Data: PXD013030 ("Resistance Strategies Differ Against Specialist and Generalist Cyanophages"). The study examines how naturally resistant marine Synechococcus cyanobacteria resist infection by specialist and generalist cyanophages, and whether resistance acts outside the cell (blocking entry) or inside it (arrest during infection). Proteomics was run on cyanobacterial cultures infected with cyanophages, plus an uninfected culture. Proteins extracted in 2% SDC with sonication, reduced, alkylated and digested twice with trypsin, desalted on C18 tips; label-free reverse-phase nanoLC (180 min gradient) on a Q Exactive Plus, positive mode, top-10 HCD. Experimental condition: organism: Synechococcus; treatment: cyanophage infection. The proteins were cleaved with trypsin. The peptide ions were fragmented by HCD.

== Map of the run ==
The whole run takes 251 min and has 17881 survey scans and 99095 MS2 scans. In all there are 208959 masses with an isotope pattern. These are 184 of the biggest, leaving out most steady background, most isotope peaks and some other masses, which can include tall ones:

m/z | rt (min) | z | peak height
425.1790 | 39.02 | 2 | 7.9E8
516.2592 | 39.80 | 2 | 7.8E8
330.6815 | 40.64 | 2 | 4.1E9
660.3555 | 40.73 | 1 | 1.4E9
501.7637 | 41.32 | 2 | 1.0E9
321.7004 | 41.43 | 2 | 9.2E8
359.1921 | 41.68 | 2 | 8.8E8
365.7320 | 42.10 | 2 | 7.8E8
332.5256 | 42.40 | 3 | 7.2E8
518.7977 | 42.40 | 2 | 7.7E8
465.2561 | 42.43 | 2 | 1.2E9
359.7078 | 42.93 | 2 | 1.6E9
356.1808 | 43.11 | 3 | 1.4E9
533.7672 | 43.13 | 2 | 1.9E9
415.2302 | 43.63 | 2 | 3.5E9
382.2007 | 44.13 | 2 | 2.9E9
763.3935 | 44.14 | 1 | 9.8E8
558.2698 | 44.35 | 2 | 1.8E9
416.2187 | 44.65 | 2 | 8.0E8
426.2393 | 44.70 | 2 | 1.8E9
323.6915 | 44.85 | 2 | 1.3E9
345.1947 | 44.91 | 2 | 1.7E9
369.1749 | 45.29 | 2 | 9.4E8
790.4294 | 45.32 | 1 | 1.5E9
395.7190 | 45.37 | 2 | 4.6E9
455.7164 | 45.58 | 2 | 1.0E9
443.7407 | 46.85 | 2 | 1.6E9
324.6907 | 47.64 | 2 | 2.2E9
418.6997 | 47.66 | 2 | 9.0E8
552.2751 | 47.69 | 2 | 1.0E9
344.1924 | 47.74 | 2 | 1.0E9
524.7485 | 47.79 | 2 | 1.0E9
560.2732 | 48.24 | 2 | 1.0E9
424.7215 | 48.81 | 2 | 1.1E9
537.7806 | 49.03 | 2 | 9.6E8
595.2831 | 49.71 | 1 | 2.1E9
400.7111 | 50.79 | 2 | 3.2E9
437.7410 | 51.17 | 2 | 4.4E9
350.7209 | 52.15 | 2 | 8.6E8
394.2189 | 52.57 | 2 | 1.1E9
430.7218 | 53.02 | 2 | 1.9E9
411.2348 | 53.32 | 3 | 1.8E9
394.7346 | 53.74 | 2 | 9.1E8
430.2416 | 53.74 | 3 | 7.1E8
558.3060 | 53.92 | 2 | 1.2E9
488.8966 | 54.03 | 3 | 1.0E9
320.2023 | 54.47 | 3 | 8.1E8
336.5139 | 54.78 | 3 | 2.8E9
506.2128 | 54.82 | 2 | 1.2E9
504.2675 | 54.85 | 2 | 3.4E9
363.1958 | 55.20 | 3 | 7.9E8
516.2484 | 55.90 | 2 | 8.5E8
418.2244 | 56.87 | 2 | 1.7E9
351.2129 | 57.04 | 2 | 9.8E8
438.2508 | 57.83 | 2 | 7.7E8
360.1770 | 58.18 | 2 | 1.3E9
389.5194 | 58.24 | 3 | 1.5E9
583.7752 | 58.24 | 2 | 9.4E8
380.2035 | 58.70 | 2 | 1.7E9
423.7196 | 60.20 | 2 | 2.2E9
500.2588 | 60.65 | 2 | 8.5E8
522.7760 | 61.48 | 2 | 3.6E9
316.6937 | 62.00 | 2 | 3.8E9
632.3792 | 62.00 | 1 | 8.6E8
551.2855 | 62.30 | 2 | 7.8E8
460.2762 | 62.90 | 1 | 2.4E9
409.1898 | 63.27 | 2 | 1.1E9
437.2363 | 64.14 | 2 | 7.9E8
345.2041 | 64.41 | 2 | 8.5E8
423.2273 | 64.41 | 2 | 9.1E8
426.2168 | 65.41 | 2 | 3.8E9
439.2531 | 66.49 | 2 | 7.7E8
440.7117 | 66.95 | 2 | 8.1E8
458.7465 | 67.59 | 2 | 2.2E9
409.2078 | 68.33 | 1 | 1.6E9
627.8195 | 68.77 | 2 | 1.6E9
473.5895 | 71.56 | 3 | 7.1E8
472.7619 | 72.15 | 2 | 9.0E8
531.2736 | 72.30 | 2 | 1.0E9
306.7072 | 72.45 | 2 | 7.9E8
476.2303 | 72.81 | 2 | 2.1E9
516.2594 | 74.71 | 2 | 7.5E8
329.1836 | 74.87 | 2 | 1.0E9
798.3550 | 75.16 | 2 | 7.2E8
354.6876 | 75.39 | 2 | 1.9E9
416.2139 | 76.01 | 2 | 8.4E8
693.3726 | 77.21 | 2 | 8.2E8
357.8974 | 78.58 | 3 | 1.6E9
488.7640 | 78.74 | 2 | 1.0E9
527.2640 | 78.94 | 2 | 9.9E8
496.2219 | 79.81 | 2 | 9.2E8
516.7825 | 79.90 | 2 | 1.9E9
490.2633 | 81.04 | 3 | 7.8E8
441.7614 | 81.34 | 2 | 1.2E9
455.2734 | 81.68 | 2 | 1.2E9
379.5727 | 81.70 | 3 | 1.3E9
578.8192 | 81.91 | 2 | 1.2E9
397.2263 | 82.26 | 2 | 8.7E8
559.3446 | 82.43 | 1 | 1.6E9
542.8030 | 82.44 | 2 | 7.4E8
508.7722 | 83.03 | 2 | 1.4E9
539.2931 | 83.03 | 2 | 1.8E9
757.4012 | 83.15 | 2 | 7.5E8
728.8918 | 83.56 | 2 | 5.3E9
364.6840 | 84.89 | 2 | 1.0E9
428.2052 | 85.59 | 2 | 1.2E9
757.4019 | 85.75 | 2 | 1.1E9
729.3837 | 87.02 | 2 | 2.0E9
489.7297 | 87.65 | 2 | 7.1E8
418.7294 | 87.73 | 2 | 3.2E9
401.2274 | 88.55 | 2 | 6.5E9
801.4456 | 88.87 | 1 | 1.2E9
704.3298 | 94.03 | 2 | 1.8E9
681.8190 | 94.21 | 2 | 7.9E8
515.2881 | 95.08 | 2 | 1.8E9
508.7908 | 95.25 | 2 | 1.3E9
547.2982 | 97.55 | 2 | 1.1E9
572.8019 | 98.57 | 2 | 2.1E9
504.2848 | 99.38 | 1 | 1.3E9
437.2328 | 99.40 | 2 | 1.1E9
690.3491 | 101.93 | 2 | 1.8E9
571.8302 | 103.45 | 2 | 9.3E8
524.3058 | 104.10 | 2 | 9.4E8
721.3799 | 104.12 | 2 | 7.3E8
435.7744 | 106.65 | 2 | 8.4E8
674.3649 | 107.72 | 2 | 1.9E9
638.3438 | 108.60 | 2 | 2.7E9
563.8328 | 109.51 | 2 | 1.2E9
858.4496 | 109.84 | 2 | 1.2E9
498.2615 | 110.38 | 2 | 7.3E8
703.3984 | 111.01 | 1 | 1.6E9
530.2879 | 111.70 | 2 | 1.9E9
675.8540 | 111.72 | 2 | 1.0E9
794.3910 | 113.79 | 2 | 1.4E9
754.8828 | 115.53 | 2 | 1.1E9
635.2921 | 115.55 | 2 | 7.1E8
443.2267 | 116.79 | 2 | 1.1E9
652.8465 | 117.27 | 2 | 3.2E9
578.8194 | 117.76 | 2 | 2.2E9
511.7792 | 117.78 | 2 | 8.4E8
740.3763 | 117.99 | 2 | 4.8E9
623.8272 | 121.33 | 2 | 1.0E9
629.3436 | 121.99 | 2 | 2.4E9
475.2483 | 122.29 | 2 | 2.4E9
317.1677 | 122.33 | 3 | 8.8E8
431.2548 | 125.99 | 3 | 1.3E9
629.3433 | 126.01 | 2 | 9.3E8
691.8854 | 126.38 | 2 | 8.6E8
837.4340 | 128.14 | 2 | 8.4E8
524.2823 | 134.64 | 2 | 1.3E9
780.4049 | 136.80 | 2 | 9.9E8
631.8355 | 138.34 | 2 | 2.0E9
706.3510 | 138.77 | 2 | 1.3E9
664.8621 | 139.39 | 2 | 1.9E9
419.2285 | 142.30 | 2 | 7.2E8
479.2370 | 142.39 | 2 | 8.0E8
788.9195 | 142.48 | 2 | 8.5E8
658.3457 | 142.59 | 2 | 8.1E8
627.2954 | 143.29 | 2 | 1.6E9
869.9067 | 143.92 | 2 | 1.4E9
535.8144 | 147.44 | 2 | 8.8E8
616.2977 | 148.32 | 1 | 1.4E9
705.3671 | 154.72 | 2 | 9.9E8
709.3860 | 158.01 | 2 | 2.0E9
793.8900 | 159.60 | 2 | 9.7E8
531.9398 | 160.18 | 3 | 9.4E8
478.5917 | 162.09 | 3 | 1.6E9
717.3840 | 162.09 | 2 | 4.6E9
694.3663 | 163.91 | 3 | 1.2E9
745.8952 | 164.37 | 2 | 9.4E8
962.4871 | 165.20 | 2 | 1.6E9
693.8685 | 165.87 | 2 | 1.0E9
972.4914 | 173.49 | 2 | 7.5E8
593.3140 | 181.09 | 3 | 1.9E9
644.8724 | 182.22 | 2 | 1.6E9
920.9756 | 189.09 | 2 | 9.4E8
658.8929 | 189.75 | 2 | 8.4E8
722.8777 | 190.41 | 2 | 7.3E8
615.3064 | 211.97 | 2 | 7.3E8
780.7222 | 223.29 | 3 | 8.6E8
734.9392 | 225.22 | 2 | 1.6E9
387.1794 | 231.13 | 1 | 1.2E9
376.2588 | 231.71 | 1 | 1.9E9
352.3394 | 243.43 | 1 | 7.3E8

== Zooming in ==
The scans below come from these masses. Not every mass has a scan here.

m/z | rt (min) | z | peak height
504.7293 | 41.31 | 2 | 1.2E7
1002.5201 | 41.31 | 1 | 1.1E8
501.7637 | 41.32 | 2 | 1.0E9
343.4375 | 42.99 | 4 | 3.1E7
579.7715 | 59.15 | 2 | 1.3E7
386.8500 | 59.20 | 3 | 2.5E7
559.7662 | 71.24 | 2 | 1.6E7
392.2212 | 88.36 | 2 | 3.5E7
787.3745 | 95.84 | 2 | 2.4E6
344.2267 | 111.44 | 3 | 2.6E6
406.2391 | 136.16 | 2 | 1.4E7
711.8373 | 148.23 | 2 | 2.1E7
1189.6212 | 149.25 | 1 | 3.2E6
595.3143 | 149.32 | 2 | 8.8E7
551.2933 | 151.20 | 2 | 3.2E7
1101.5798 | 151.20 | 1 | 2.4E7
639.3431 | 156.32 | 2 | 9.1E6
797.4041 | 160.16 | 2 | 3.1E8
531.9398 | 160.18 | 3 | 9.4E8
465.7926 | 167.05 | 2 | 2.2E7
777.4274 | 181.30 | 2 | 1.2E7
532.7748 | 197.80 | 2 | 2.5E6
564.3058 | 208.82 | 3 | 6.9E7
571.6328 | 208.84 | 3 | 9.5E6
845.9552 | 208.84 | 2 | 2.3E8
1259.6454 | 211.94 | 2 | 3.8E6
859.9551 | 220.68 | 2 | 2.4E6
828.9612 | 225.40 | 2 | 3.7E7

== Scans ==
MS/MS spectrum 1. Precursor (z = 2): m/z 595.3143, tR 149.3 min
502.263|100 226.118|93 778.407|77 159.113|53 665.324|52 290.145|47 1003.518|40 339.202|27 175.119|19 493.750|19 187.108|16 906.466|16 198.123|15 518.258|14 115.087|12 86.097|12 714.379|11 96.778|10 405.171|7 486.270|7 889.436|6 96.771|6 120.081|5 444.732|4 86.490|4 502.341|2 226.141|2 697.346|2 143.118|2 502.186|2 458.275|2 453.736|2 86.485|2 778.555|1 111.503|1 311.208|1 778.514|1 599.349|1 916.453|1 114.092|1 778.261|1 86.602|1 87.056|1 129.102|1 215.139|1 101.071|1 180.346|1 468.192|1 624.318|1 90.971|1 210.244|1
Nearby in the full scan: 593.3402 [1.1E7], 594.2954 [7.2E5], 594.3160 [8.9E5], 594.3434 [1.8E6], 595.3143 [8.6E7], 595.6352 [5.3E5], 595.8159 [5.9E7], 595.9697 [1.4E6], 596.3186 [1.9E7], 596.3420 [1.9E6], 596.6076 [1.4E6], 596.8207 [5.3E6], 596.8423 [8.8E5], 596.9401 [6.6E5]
Fragment assignments: 175.12 y1 +R | 290.15 y2 +D | 405.17 y3 +D | 518.26 y4 +I | 665.32 y5 +F | 778.41 y6 +I | 906.47 y7 +Q | 453.74 y7++ | 1003.52 y8 +P | 502.26 y8++ | 187.11 b2 +SV | 889.44 y7-NH3 | 444.73 y7-H2O++ | 493.75 y8-NH3++ | 159.11 a2 | 198.12 internal-PQ-CO | 226.12 internal-PQ | 339.20 internal-PQI | 486.27 internal-PQIF | 714.38 internal-PQIFID | 86.10 Imm-L/I | 101.07 Imm-Q | 120.08 Imm-F
Candidates:
1. SVPQIFIDDR (prob. 0.99)

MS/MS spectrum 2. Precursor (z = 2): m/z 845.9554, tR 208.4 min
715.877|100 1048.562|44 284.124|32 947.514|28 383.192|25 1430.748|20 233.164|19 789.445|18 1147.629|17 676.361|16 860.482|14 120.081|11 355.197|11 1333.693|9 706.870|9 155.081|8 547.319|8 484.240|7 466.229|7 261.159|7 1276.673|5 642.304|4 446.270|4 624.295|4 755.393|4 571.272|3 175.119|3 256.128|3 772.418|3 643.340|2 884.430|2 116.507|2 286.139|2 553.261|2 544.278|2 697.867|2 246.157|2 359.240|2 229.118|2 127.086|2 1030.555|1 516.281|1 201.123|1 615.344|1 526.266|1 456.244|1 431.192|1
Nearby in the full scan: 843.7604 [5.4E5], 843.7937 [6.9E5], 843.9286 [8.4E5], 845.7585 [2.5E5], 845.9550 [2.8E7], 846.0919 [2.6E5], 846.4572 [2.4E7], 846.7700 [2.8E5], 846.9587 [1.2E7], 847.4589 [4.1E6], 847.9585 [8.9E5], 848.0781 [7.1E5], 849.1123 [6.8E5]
Fragment assignments: 175.12 y1 +R | 246.16 y2 +A | 359.24 y3 +L | 446.27 y4 +S | 547.32 y5 +T | 676.36 y6 +E | 789.45 y7 +I | 860.48 y8 +A | 947.51 y9 +S | 1048.56 y10 +T | 1147.63 y11 +V | 1276.67 y12 +E | 1333.69 y13 +G | 1430.75 y14 +P | 715.88 y14++ | 772.42 y15++ +L | 261.16 b2 +FL | 544.28 b5 +PGE | 643.34 b6 +V | 1030.56 y10-H2O | 706.87 y14-H2O++ | 526.27 b5-H2O | 233.16 a2 | 516.28 a5 | 127.09 internal-PG-CO | 155.08 internal-PG | 201.12 internal-VT | 229.12 internal-EV | 284.12 internal-PGE | 286.14 internal-GEV | 383.19 internal-PGEV | 484.24 internal-PGEVT | 571.27 internal-PGEVTS | 120.08 Imm-F
Candidates:
1. FLPGEVTSAIETSLAR (prob. 0.99)

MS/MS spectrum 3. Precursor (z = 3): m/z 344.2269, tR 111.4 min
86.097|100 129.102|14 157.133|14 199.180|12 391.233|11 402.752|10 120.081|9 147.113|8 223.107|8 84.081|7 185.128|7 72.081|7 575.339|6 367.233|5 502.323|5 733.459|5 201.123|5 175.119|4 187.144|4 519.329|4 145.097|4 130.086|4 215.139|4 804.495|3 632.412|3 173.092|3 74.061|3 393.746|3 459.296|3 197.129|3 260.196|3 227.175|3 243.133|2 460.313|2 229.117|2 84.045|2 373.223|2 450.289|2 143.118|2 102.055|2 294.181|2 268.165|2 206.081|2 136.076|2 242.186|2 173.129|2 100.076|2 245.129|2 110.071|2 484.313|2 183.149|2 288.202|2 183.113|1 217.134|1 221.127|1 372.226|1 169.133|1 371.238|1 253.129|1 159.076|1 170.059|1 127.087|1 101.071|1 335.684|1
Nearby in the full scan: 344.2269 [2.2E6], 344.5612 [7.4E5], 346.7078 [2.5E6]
Fragment assignments: -
Candidates: no reliable match

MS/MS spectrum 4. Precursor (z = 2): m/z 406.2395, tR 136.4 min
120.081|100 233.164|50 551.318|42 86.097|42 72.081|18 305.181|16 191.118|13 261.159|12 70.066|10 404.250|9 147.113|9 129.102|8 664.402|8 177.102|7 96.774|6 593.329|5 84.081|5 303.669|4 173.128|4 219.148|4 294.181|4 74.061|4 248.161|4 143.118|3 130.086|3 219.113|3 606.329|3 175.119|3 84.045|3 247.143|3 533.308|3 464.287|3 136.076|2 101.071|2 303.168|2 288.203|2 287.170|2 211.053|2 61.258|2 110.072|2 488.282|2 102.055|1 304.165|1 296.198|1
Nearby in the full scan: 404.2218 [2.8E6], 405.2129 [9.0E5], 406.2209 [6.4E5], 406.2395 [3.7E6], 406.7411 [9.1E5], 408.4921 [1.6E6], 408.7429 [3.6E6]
Fragment assignments: 147.11 y1 +K | 248.16 y2 +T | 305.18 y3 +G | 404.25 y4 +V | 551.32 y5 +F | 664.40 y6 +L | 261.16 b2 +FL | 129.10 y1-H2O | 130.09 y1-NH3 | 287.17 y3-H2O | 533.31 y5-H2O | 233.16 a2 | 219.15 internal-FV-CO | 247.14 internal-FV | 304.17 internal-FVG | 72.08 Imm-V | 74.06 Imm-T | 84.08 Imm-K-NH3 | 86.10 Imm-L/I | 120.08 Imm-F
Candidates:
1. FLFVGTK (prob. 0.99)

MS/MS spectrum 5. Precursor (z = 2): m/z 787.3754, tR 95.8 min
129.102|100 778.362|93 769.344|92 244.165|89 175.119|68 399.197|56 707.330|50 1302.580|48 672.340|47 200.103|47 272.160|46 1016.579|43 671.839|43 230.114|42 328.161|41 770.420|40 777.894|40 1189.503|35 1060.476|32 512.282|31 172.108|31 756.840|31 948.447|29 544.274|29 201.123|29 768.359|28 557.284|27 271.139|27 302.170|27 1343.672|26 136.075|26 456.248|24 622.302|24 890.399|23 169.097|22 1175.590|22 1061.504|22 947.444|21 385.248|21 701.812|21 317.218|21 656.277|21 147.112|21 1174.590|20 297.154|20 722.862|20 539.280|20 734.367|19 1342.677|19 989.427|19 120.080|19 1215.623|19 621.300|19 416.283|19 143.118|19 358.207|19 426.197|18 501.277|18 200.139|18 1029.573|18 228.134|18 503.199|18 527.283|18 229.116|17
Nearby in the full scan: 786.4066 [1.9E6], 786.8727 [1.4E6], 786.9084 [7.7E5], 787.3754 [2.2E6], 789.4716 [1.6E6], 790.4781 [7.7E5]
Fragment assignments: 175.12 y1 +R | 989.43 y8 | 1060.48 y9 +A | 1189.50 y10 +E | 1302.58 y11 +L | 272.16 b2 +[Carbamidomethyl]-TI | 385.25 b3 +L | 244.17 a2 | 778.36 precursor-H2O++ | 271.14 internal-AAQ
Candidates:
1. [Carbamidomethyl]-TILEAAQEDDQQR (prob. 0.25)
2. something unlisted (prob. 0.75)

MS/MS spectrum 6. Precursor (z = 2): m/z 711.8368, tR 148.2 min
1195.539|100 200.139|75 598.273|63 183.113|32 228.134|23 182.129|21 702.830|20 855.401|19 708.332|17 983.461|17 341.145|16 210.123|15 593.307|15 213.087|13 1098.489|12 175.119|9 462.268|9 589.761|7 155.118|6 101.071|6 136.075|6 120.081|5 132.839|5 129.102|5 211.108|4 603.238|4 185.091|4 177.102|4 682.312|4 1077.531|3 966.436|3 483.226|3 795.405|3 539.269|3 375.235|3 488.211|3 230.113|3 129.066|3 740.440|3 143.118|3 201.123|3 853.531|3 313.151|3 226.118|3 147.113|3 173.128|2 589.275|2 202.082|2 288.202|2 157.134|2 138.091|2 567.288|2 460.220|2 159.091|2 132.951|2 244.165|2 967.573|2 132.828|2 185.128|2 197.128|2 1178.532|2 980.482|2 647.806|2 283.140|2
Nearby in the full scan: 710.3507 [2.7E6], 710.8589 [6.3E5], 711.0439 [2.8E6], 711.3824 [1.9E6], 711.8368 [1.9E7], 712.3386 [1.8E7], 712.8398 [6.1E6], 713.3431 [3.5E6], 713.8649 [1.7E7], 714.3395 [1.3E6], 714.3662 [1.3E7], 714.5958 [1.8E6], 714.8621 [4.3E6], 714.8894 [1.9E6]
Fragment assignments: 175.12 y1 +R | 288.20 y2 +L | 375.24 y3 +S | 462.27 y4 +S | 593.31 y5 +M | 708.33 y6 +D | 855.40 y7 +F | 983.46 y8 +Q | 1098.49 y9 +D | 1195.54 y10 +P | 598.27 y10++ | 647.81 y11++ +V | 228.13 b2 +QV | 966.44 y8-NH3 | 483.23 y8-H2O++ | 589.76 y10-NH3++ | 210.12 b2-H2O | 211.11 b2-NH3 | 101.07 a1 | 200.14 a2 | 702.83 precursor-H2O++ | 173.13 internal-SL-CO | 183.11 internal-SL-H2O | 185.09 internal-PD-CO | 197.13 internal-VP | 201.12 internal-SL | 213.09 internal-PD | 341.15 internal-PDQ | 488.21 internal-PDQF | 603.24 internal-PDQFD | 120.08 Imm-F
Candidates:
1. QVPDQFDMSSLR (prob. 0.99)

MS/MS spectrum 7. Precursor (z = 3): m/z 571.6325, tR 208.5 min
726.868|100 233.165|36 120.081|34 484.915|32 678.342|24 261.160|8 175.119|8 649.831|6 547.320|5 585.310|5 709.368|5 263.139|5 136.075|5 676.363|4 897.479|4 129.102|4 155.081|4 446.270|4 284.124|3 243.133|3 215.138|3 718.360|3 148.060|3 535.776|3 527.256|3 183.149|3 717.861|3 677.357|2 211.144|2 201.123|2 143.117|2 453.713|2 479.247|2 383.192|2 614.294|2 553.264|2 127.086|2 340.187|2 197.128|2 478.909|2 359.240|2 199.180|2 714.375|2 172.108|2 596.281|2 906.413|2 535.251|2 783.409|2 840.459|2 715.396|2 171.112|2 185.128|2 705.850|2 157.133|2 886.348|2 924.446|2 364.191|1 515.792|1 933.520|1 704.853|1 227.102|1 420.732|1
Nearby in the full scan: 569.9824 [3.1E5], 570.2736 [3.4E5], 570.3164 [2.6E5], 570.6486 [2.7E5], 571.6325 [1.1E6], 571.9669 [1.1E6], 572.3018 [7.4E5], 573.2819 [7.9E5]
Fragment assignments: -
Candidates: not identified

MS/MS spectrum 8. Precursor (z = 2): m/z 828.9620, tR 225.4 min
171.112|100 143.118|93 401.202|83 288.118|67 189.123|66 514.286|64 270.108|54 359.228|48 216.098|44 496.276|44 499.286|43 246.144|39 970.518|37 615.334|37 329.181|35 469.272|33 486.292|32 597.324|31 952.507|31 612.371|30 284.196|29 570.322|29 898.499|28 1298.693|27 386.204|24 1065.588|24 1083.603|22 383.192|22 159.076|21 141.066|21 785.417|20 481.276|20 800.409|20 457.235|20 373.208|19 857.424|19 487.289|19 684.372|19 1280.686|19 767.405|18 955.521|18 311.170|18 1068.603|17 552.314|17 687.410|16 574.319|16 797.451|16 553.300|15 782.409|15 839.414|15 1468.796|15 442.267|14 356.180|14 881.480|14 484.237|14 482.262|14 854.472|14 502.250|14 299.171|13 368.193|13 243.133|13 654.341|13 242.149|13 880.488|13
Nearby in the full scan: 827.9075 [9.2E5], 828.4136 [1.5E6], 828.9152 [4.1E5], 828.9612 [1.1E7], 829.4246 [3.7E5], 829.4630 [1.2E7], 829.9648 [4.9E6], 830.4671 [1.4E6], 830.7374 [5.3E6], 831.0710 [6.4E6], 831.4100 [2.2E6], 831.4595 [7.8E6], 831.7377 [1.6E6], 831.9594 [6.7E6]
Fragment assignments: 189.12 y2 +LG | 246.14 y3 +G | 359.23 y4 +I | 487.29 y5 +Q | 574.32 y6 +S | 159.08 b2 +GT | 288.12 b3 +E | 401.20 b4 +L | 514.29 b5 +L | 615.33 b6 +T | 800.41 b8 +GQ | 970.52 b10 +GI | 1083.60 b11 +L | 1298.69 b13 +SQ | 1468.80 b15 +IG | 171.11 y2-H2O | 141.07 b2-H2O | 270.11 b3-H2O | 383.19 b4-H2O | 496.28 b5-H2O | 597.32 b6-H2O | 654.34 b7-H2O | 782.41 b8-H2O | 952.51 b10-H2O | 1065.59 b11-H2O | 1280.69 b13-H2O | 373.21 a4 | 486.29 a5 | 216.10 internal-SQ | 242.15 internal-QI | 243.13 internal-EL | 284.20 internal-GIL | 299.17 internal-QGI | 311.17 internal-LSQ-H2O | 329.18 internal-LSQ | 386.20 internal-SQIG | 442.27 internal-ILSQ
Candidates:
1. GTELLTGQGILSQIGLG (prob. 0.99)

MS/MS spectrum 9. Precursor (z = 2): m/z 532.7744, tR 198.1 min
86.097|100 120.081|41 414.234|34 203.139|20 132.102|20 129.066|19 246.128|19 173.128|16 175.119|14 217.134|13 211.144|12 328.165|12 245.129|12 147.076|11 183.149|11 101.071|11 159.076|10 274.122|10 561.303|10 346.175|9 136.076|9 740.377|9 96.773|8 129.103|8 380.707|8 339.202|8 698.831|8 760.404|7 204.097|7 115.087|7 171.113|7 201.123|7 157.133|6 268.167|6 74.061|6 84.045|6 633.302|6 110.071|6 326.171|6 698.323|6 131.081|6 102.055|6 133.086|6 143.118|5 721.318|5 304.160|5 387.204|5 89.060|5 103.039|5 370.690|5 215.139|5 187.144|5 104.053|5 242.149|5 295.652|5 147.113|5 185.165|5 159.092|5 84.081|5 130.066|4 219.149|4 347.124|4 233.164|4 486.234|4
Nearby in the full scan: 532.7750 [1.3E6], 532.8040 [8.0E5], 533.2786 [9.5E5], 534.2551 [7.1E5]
Fragment assignments: 147.08 y2 +AG | 204.10 y3 +G | 414.23 y5 +PL | 561.30 y6 +F | 159.08 b2 +GT | 129.07 y2-H2O | 486.23 b5-H2O | 633.30 b6-H2O | 131.08 a2 | 242.15 internal-LGA | 268.17 internal-PLG | 328.17 internal-TPF-H2O | 339.20 internal-PLGA | 346.18 internal-TPF | 74.06 Imm-T | 86.10 Imm-L/I | 120.08 Imm-F
Candidates:
1. GTPFTFPLGAG (prob. 0.99)

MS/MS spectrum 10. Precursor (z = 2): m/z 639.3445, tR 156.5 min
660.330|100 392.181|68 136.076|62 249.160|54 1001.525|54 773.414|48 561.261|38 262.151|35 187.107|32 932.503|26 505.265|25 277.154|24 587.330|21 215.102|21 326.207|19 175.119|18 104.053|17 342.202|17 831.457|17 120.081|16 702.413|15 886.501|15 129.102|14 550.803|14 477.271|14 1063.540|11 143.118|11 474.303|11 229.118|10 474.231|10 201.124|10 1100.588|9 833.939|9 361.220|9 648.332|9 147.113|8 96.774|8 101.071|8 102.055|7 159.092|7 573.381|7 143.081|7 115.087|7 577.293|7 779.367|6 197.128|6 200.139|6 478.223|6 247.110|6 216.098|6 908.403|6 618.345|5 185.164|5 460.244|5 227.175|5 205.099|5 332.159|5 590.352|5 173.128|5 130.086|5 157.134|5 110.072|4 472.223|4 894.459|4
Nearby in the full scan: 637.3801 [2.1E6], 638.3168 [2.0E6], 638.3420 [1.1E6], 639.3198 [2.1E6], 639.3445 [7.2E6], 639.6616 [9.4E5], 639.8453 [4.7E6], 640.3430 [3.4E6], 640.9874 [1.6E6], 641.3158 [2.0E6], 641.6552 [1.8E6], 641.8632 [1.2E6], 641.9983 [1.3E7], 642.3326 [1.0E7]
Fragment assignments: 175.12 y1 +R | 262.15 y2 +S | 474.23 y4 +PD | 561.26 y5 +S | 660.33 y6 +V | 773.41 y7 +I | 886.50 y8 +L | 1001.53 y9 +D | 277.15 b2 +YL | 392.18 b3 +D | 505.27 b4 +L | 618.35 b5 +I | 249.16 a2 | 477.27 a4 | 590.35 a5 | 187.11 internal-VS | 201.12 internal-LD-CO | 227.18 internal-LI | 229.12 internal-LD | 342.20 internal-LDL | 136.08 Imm-Y
Candidates:
1. YLDLIVSPDSR (prob. 0.90)
Probable second peptide in the scan: DVMTEEVLSVR (2+), giving 215.10 b2 | 361.22 y3 | 474.30 y4 | 702.41 y6 | 831.46 y7 | 932.50 y8 | 1063.54 y9

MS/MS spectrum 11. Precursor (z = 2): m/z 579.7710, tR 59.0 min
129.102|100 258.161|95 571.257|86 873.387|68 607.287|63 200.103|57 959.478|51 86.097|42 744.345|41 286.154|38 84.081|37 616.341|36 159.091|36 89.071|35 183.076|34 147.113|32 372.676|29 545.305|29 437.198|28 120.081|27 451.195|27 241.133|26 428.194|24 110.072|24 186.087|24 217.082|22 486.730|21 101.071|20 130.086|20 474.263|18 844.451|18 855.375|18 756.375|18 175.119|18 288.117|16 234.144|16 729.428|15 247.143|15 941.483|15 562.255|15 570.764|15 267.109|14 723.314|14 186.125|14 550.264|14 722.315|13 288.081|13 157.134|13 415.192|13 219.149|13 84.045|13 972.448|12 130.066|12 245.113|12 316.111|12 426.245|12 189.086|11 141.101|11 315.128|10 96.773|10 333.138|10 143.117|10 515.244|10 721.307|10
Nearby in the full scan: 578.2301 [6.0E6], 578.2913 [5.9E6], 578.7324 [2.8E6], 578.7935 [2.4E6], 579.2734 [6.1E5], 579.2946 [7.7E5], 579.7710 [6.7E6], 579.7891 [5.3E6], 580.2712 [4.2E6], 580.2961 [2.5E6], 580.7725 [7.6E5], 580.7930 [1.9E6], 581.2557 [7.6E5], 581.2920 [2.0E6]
Fragment assignments: 147.11 y1 +K | 234.14 y2 +S | 451.20 y4 +GC[Carbamidomethyl] | 550.26 y5 +V | 607.29 y6 +G | 744.35 y7 +H | 372.68 y7++ | 873.39 y8 +E | 437.20 y8++ | 972.45 y9 +V | 486.73 y9++ | 286.15 b2 +WV | 415.19 b3 +E | 129.10 y1-H2O | 130.09 y1-NH3 | 855.38 y8-H2O | 428.19 y8-H2O++ | 258.16 a2 | 570.76 precursor-H2O++ | 571.26 precursor-NH3++ | 267.11 internal-EH | 84.05 Imm-E-H2O | 84.08 Imm-K-NH3 | 110.07 Imm-H | 159.09 Imm-W
Candidates:
1. WVEHGVGC[Carbamidomethyl]SK (prob. 0.99)

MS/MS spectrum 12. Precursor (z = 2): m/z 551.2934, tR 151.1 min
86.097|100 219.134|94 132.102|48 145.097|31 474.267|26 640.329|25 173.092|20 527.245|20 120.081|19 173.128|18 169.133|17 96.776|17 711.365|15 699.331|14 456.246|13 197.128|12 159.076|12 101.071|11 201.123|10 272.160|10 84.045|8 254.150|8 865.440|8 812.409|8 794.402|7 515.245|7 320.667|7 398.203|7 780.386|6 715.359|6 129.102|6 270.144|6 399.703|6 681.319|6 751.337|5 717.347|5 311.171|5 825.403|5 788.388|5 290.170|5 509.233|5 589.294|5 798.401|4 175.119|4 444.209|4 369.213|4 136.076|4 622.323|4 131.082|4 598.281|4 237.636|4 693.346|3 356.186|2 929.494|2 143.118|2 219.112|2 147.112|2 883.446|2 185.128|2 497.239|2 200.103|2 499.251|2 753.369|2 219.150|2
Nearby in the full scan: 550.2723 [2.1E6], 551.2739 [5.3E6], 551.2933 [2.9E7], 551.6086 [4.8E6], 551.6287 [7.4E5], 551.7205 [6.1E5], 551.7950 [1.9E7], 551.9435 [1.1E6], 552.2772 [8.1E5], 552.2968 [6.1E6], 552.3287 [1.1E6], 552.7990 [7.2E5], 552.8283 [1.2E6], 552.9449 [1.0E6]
Fragment assignments: 132.10 y1 +L | 219.13 y2 +S | 290.17 y3 +A | 929.49 y10 | 173.09 b2 +TA | 270.14 b3 +P | 369.21 b4 +V | 699.33 b8 | 812.41 b9 +L | 883.45 b10 +A | 201.12 y2-H2O | 272.16 y3-H2O | 715.36 y8-H2O | 681.32 b8-H2O | 794.40 b9-H2O | 865.44 b10-H2O | 145.10 a2 | 131.08 internal-AS-CO | 159.08 internal-AS | 169.13 internal-PV-CO | 185.13 internal-LA | 197.13 internal-PV | 254.15 internal-PVG | 311.17 internal-PVGG | 398.20 internal-PVGGS | 527.25 internal-PVGGSE | 84.05 Imm-E-H2O | 86.10 Imm-L/I
Candidates:
1. TAPVGGSELASL (prob. 0.99)

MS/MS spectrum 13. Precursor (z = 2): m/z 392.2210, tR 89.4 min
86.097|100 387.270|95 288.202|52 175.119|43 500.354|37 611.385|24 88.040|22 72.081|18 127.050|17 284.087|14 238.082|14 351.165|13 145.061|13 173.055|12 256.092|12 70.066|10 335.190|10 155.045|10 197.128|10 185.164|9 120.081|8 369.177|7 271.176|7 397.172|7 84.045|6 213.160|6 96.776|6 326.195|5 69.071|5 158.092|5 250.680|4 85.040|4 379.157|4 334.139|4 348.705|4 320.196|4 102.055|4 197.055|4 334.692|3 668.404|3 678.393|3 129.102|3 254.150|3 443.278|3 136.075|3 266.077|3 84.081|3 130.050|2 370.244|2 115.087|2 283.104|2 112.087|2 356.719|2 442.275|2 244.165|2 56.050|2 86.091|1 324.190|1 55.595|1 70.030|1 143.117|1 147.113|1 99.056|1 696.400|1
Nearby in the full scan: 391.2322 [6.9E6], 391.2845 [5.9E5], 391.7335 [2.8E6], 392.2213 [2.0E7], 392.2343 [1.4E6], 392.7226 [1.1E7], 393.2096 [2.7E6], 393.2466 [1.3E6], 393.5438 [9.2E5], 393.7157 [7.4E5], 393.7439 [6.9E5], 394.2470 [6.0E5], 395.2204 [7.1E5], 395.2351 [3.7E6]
Fragment assignments: 175.12 y1 +R | 288.20 y2 +L | 387.27 y3 +V | 397.17 b4 | 158.09 y1-NH3 | 271.18 y2-NH3 | 370.24 y3-NH3 | 379.16 b4-H2O | 84.05 a1 | 254.15 a3 | 369.18 a4 | 185.16 internal-VL-CO | 213.16 internal-VL | 72.08 Imm-V | 86.10 Imm-L/I | 88.04 Imm-D | 112.09 Imm-R-NH3
Candidates:
1. [Gln->pyro-Glu]-QVADVLR (prob. 0.75)
2. something unlisted (prob. 0.25)

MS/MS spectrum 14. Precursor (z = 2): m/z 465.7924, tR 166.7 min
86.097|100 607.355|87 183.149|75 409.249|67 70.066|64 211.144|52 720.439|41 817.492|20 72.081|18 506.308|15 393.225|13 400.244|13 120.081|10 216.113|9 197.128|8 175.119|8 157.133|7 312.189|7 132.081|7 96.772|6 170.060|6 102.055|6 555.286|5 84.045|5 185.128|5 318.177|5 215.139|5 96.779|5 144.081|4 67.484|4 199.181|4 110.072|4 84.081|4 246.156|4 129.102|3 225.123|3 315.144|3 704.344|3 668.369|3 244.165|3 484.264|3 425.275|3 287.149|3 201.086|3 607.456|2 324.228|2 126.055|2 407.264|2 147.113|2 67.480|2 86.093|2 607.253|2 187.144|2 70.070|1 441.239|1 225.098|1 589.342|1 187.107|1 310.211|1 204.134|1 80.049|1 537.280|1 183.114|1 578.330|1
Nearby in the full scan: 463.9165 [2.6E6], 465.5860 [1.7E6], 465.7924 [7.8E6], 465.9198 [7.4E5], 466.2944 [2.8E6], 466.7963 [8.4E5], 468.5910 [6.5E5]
Fragment assignments: 175.12 y1 +R | 246.16 y2 +A | 393.23 y3 +F | 506.31 y4 +L | 607.36 y5 +T | 720.44 y6 +I | 817.49 y7 +P | 409.25 y7++ | 211.14 b2 +LP | 324.23 b3 +I | 425.28 b4 +T | 589.34 y5-H2O | 400.24 y7-H2O++ | 407.26 b4-H2O | 183.15 a2 | 187.14 internal-IT-CO | 197.13 internal-IT-H2O | 215.14 internal-IT | 312.19 internal-PIT | 70.07 Imm-P | 86.10 Imm-L/I | 120.08 Imm-F
Candidates:
1. LPITLFAR (prob. 0.99)

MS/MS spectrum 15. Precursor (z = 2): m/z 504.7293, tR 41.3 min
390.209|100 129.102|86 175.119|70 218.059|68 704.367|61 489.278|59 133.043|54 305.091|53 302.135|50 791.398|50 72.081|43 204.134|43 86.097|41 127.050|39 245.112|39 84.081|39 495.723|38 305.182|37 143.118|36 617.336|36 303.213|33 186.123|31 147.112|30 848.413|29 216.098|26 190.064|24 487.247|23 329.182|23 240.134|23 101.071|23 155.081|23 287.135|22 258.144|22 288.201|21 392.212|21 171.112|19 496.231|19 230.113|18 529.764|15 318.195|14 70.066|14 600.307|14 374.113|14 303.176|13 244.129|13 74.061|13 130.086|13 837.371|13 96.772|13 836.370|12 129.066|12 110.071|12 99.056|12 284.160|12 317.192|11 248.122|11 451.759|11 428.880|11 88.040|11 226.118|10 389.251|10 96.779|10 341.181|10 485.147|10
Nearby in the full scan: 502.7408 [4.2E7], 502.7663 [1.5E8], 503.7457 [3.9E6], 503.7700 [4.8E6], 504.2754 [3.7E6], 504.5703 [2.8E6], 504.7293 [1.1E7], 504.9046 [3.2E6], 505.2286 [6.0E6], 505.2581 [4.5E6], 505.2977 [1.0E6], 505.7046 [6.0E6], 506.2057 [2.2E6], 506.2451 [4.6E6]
Fragment assignments: 175.12 y1 +R | 303.18 y2 +Q | 390.21 y3 +S | 489.28 y4 +V | 617.34 y5 +Q | 704.37 y6 +S | 791.40 y7 +S | 848.41 y8 +G | 218.06 b2 +C[Carbamidomethyl]G | 305.09 b3 +S | 600.31 y5-NH3 | 374.11 b4-H2O | 133.04 a1 | 190.06 a2 | 495.72 precursor-H2O++ | 216.10 internal-SQ | 72.08 Imm-V | 101.07 Imm-Q
Candidates:
1. C[Carbamidomethyl]GSSQVSQR (prob. 0.99)

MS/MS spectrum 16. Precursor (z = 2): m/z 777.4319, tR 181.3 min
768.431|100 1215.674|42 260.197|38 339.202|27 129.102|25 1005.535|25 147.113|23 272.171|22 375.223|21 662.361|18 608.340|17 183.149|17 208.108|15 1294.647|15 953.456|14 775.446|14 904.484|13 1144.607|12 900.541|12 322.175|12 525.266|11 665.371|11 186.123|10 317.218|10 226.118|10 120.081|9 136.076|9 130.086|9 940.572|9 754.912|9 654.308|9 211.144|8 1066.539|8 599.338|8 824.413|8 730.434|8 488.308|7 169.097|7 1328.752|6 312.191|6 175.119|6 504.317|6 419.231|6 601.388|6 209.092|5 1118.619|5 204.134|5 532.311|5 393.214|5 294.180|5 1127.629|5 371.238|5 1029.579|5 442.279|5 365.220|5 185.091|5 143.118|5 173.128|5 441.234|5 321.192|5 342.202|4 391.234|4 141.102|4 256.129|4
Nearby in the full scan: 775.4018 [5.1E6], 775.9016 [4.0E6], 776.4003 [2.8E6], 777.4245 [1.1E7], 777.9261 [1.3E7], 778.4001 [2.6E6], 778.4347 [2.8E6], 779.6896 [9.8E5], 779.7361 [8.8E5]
Fragment assignments: 175.12 y1 +R | 272.17 y2 +P | 371.24 y3 +V | 442.28 y4 +A | 662.36 y6 +GY | 775.45 y7 +L | 904.48 y8 +E | 1005.54 y9 +T | 1118.62 y10 +L | 1215.67 y11 +P | 608.34 y11++ | 1328.75 y12 +I | 226.12 b2 +QP | 339.20 b3 +I | 599.34 y11-H2O++ | 208.11 b2-H2O | 209.09 b2-NH3 | 321.19 b3-H2O | 322.18 b3-NH3 | 419.23 b4-NH3 | 532.31 b5-NH3 | 768.43 precursor-H2O++ | 183.15 internal-PI-CO | 211.14 internal-PI | 294.18 internal-PLT-H2O | 312.19 internal-PLT | 441.23 internal-PLTE | 136.08 Imm-Y
Candidates:
1. QPIPLTELGYAVPR (prob. 0.90)

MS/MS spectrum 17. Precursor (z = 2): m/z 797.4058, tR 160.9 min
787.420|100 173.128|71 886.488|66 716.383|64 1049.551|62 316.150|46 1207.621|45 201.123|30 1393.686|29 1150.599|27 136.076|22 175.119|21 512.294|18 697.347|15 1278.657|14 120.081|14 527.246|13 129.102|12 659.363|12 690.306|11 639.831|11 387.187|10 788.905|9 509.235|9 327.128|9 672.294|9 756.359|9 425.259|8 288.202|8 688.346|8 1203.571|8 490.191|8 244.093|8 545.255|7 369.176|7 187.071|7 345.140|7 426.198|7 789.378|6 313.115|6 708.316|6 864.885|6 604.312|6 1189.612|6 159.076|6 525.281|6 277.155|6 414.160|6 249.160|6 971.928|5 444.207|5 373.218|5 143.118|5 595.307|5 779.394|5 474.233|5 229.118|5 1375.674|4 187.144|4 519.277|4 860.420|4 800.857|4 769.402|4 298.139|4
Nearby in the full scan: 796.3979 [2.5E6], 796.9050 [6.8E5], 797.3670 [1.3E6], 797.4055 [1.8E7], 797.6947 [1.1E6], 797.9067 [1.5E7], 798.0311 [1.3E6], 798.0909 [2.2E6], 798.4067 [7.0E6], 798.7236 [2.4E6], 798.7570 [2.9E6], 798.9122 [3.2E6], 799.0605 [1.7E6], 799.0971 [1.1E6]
Fragment assignments: 175.12 y1 +R | 288.20 y2 +L | 425.26 y3 +H | 512.29 y4 +S | 659.36 y5 +F | 716.38 y6 +G | 787.42 y7 +A | 886.49 y8 +V | 1049.55 y9 +Y | 525.28 y9++ | 1150.60 y10 +T | 1207.62 y11 +G | 604.31 y11++ | 1278.66 y12 +A | 639.83 y12++ | 1393.69 y13 +D | 697.35 y13++ | 201.12 b2 +SI | 316.15 b3 +D | 387.19 b4 +A | 444.21 b5 +G | 545.26 b6 +T | 708.32 b7 +Y | 769.40 y7-H2O | 1189.61 y11-H2O | 595.31 y11-H2O++ | 1375.67 y13-H2O | 688.35 y13-H2O++ | 298.14 b3-H2O | 369.18 b4-H2O | 426.20 b5-H2O | 527.25 b6-H2O | 690.31 b7-H2O | 789.38 b8-H2O | 860.42 b9-H2O | 173.13 a2 | 159.08 internal-GT | 187.07 internal-DA | 229.12 internal-ID | 244.09 internal-DAG | 345.14 internal-DAGT | 120.08 Imm-F | 136.08 Imm-Y
Candidates:
1. SIDAGTYVAGFSHLR (prob. 0.99)

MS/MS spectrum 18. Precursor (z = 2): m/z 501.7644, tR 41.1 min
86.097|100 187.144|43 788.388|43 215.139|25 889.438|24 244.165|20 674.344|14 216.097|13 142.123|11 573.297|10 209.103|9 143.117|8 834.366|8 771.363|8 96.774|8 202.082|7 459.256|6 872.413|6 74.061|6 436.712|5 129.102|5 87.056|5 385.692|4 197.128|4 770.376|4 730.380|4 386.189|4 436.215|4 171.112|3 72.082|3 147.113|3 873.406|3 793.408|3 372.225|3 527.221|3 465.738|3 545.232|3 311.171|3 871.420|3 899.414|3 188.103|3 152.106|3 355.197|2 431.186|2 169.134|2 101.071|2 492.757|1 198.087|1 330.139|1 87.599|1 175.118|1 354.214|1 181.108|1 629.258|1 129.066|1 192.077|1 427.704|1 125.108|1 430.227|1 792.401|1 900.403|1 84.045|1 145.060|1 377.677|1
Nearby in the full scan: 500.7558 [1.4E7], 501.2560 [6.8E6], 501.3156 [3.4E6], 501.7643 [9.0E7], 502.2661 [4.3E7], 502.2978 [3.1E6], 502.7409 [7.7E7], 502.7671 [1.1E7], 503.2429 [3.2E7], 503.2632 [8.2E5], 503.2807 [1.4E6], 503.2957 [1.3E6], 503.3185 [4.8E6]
Fragment assignments: 147.11 y1 +K | 244.17 y2 +P | 372.23 y3 +Q | 459.26 y4 +S | 573.30 y5 +N | 674.34 y6 +T | 788.39 y7 +N | 889.44 y8 +T | 215.14 b2 +IT | 430.23 b4 +NT | 129.10 y1-H2O | 354.21 y3-H2O | 355.20 y3-NH3 | 770.38 y7-H2O | 771.36 y7-NH3 | 385.69 y7-H2O++ | 386.19 y7-NH3++ | 871.42 y8-H2O | 872.41 y8-NH3 | 436.22 y8-H2O++ | 436.71 y8-NH3++ | 197.13 b2-H2O | 311.17 b3-H2O | 187.14 a2 | 492.76 precursor-H2O++ | 188.10 internal-TN-CO | 198.09 internal-TN-H2O | 202.08 internal-NS | 216.10 internal-TN | 330.14 internal-NTN | 431.19 internal-TNTN | 74.06 Imm-T | 84.05 Imm-Q-NH3 | 86.10 Imm-L/I | 87.06 Imm-N | 101.07 Imm-Q
Candidates:
1. ITNTNSQPK (prob. 0.99)

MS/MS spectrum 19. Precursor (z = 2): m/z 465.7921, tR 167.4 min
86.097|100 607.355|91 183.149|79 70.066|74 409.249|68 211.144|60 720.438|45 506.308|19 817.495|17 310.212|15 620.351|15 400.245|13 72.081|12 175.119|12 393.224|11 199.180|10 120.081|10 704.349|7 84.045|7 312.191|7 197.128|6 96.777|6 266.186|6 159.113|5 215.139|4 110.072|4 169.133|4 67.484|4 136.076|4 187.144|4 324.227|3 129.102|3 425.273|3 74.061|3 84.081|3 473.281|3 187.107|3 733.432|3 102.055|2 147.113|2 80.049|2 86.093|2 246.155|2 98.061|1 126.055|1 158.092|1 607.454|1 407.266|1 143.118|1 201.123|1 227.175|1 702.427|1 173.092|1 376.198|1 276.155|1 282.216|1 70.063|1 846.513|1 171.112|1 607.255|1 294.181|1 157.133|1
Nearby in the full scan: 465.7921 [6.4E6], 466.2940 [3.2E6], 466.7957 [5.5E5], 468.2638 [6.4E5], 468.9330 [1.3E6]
The same precursor as scan 14. Recurring here: scan 14's y1, y2, y3, y4, y5, y6, y7 and y7++.
Fragment assignments: 175.12 y1 +R | 246.16 y2 +A | 393.22 y3 +F | 506.31 y4 +L | 607.36 y5 +T | 720.44 y6 +I | 817.50 y7 +P | 409.25 y7++ | 211.14 b2 +LP | 324.23 b3 +I | 425.27 b4 +T | 158.09 y1-NH3 | 376.20 y3-NH3 | 702.43 y6-H2O | 400.25 y7-H2O++ | 407.27 b4-H2O | 183.15 a2 | 187.14 internal-IT-CO | 197.13 internal-IT-H2O | 215.14 internal-IT | 294.18 internal-PIT-H2O | 312.19 internal-PIT | 70.07 Imm-P | 74.06 Imm-T | 86.10 Imm-L/I | 120.08 Imm-F
Candidates:
1. LPITLFAR (prob. 0.99)

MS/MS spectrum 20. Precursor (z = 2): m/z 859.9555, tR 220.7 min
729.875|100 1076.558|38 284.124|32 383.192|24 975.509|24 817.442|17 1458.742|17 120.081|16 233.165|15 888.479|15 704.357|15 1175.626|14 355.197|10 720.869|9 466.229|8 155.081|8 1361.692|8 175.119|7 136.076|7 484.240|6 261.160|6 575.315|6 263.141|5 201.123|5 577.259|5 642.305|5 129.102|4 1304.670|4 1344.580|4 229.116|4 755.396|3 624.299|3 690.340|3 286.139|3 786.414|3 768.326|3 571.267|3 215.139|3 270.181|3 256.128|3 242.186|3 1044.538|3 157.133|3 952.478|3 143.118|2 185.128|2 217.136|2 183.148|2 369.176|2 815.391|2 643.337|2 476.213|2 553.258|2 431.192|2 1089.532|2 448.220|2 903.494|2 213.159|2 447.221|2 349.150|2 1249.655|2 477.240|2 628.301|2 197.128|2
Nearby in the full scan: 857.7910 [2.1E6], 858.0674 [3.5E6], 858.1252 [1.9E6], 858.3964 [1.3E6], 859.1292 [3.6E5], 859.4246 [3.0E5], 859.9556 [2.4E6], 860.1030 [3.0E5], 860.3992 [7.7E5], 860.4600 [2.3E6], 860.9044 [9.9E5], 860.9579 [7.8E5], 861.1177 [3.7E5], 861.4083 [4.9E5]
Relative to scan 2, this peptide measures about 28.00 Da heavier. The peaks in common include scan 2's b2 and y1. Moved by the same mass: that scan's y5 to 575.32, y6 to 704.36, y7 to 817.44, y8 to 888.48, y9 to 975.51.
Fragment assignments: 175.12 y1 +R | 575.32 y5 | 704.36 y6 +E | 817.44 y7 +I | 888.48 y8 +A | 975.51 y9 +S | 1076.56 y10 +T | 1175.63 y11 +V | 1304.67 y12 +E | 1361.69 y13 +G | 1458.74 y14 +P | 729.88 y14++ | 786.41 y15++ +L | 261.16 b2 +FL | 720.87 y14-H2O++ | 233.17 a2 | 155.08 internal-PG | 157.13 internal-AI-CO | 185.13 internal-AI | 201.12 internal-VT | 229.12 internal-EV | 284.12 internal-PGE | 286.14 internal-GEV | 383.19 internal-PGEV | 484.24 internal-PGEVT | 120.08 Imm-F
Candidates:
1. FLPGEVTSAIETS[Formyl]LAR (prob. 0.55)
2. FLPGEVTSAIET[Formyl]SLAR (prob. 0.30)
3. something unlisted (prob. 0.15)
The fragments leave the site open.

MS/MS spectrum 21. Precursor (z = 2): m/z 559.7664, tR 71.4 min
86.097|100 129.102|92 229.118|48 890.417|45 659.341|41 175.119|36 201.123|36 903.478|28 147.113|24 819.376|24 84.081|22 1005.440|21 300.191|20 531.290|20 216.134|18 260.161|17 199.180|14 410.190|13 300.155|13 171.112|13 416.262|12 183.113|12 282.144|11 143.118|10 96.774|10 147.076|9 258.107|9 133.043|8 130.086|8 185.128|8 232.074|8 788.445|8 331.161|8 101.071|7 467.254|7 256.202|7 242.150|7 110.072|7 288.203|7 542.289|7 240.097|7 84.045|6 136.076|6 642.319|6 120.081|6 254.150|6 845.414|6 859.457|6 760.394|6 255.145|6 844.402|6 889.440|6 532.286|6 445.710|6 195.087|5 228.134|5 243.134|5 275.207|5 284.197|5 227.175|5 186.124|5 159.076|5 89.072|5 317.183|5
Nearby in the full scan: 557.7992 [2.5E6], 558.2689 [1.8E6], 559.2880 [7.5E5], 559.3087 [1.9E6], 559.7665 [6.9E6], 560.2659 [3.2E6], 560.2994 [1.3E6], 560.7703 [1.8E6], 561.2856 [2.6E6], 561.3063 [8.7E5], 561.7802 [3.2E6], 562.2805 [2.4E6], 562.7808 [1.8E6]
Fragment assignments: 175.12 y1 +R | 288.20 y2 +I | 416.26 y3 +Q | 531.29 y4 +D | 659.34 y5 +Q | 819.38 y6 +C[Carbamidomethyl] | 410.19 y6++ | 890.42 y7 +A | 445.71 y7++ | 1005.44 y8 +D | 229.12 b2 +LD | 300.16 b3 +A | 642.32 y5-NH3 | 282.14 b3-H2O | 201.12 a2 | 232.07 internal-AC[Carbamidomethyl] | 242.15 internal-QI | 84.05 Imm-Q-NH3 | 86.10 Imm-L/I | 101.07 Imm-Q | 133.04 Imm-C(cam)
Candidates:
1. LDAC[Carbamidomethyl]QDQIR (prob. 0.99)

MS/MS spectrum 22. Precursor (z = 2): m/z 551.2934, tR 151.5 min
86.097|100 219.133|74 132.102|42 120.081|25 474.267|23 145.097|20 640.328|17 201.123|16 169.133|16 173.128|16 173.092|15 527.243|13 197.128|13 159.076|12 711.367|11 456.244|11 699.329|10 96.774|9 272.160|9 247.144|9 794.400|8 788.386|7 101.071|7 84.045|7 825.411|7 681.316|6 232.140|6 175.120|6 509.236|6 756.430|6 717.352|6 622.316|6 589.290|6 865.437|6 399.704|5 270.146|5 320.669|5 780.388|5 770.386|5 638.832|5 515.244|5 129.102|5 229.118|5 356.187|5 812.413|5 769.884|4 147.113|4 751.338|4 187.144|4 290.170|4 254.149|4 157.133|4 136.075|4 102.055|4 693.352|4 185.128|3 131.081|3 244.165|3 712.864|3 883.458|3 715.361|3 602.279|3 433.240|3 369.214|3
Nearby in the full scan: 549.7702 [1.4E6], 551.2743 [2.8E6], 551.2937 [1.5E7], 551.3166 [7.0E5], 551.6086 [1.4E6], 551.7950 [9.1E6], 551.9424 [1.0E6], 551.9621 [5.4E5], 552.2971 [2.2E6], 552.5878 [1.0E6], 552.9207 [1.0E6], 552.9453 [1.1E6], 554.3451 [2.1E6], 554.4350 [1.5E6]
Same precursor as scan 12 and at about the same time. Shared peaks include that scan's b3, b4, b8, b9, b10, y1, y2 and y3.
Fragment assignments: 132.10 y1 +L | 219.13 y2 +S | 290.17 y3 +A | 173.09 b2 +TA | 270.15 b3 +P | 369.21 b4 +V | 699.33 b8 | 812.41 b9 +L | 883.46 b10 +A | 201.12 y2-H2O | 272.16 y3-H2O | 715.36 y8-H2O | 681.32 b8-H2O | 794.40 b9-H2O | 865.44 b10-H2O | 145.10 a2 | 131.08 internal-AS-CO | 157.13 internal-LA-CO | 159.08 internal-AS | 169.13 internal-PV-CO | 185.13 internal-LA | 197.13 internal-PV | 254.15 internal-PVG | 527.24 internal-PVGGSE | 84.05 Imm-E-H2O | 86.10 Imm-L/I | 102.06 Imm-E
Candidates:
1. TAPVGGSELASL (prob. 0.99)

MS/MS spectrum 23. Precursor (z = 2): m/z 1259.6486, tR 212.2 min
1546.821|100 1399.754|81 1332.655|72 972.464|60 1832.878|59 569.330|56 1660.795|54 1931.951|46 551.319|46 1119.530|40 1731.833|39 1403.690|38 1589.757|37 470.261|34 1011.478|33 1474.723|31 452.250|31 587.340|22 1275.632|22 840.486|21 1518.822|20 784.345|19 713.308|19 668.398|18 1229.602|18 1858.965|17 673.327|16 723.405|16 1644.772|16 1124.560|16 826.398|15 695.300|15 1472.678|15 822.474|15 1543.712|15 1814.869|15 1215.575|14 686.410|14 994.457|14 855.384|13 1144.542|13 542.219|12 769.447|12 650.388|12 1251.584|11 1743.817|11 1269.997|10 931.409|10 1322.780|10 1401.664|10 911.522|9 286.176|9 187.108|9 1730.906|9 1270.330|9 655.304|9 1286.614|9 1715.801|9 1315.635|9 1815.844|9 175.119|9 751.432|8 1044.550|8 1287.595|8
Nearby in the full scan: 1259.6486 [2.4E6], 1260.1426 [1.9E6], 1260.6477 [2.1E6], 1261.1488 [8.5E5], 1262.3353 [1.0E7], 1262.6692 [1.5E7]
Fragment assignments: 972.46 y9 | 1119.53 y10 +F | 1275.63 y11 +R | 1332.66 y12 +G | 1403.69 y13 +A | 1474.72 y14 +A | 1589.76 y15 +D | 1660.80 y16 +A | 1731.83 y17 +A | 1832.88 y18 +T | 1931.95 y19 +V | 187.11 b2 +SV | 286.18 b3 +V | 587.34 b6 +TTV | 686.41 b7 +V | 1044.55 b11 | 1399.75 b15 | 1546.82 b16 +F | 1730.91 b18 +PS | 1858.97 b19 +Q | 1315.64 y12-NH3 | 1814.87 y18-H2O | 1815.84 y18-NH3 | 470.26 b5-H2O | 569.33 b6-H2O | 668.40 b7-H2O | 769.45 b8-H2O | 840.49 b9-H2O | 911.52 b10-H2O | 1518.82 a16 | 542.22 internal-PSQND | 655.30 internal-PSQNDL
Candidates:
1. SVVTTVVTAADAAGRFPSQNDLEAV (prob. 0.99)

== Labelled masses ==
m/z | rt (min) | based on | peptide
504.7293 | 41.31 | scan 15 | C[Carbamidomethyl]GSSQVSQR
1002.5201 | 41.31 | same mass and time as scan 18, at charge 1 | ITNTNSQPK
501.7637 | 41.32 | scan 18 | ITNTNSQPK
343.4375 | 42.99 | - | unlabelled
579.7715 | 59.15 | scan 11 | WVEHGVGC[Carbamidomethyl]SK
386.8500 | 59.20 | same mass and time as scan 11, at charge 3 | WVEHGVGC[Carbamidomethyl]SK
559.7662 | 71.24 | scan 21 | LDAC[Carbamidomethyl]QDQIR
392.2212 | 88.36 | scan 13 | [Gln->pyro-Glu]-QVADVLR (uncertain)
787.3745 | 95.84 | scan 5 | [Carbamidomethyl]-TILEAAQEDDQQR (only a guess)
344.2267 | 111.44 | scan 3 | unlabelled
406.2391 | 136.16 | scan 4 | FLFVGTK
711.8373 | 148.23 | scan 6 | QVPDQFDMSSLR
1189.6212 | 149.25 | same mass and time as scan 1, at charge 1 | SVPQIFIDDR
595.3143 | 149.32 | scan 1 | SVPQIFIDDR
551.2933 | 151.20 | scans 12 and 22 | TAPVGGSELASL
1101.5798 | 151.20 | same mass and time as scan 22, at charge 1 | TAPVGGSELASL
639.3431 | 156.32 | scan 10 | YLDLIVSPDSR
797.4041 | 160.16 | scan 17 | SIDAGTYVAGFSHLR
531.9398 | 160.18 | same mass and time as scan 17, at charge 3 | SIDAGTYVAGFSHLR
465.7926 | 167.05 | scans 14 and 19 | LPITLFAR
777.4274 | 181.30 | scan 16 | QPIPLTELGYAVPR
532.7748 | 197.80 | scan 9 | GTPFTFPLGAG
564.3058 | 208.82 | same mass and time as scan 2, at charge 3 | FLPGEVTSAIETSLAR
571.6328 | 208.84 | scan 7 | unlabelled
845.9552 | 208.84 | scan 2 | FLPGEVTSAIETSLAR
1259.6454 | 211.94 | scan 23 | SVVTTVVTAADAAGRFPSQNDLEAV
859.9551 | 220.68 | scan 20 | FLPGEVTSAIETS[Formyl]LAR (site uncertain)
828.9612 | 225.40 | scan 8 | GTELLTGQGILSQIGLG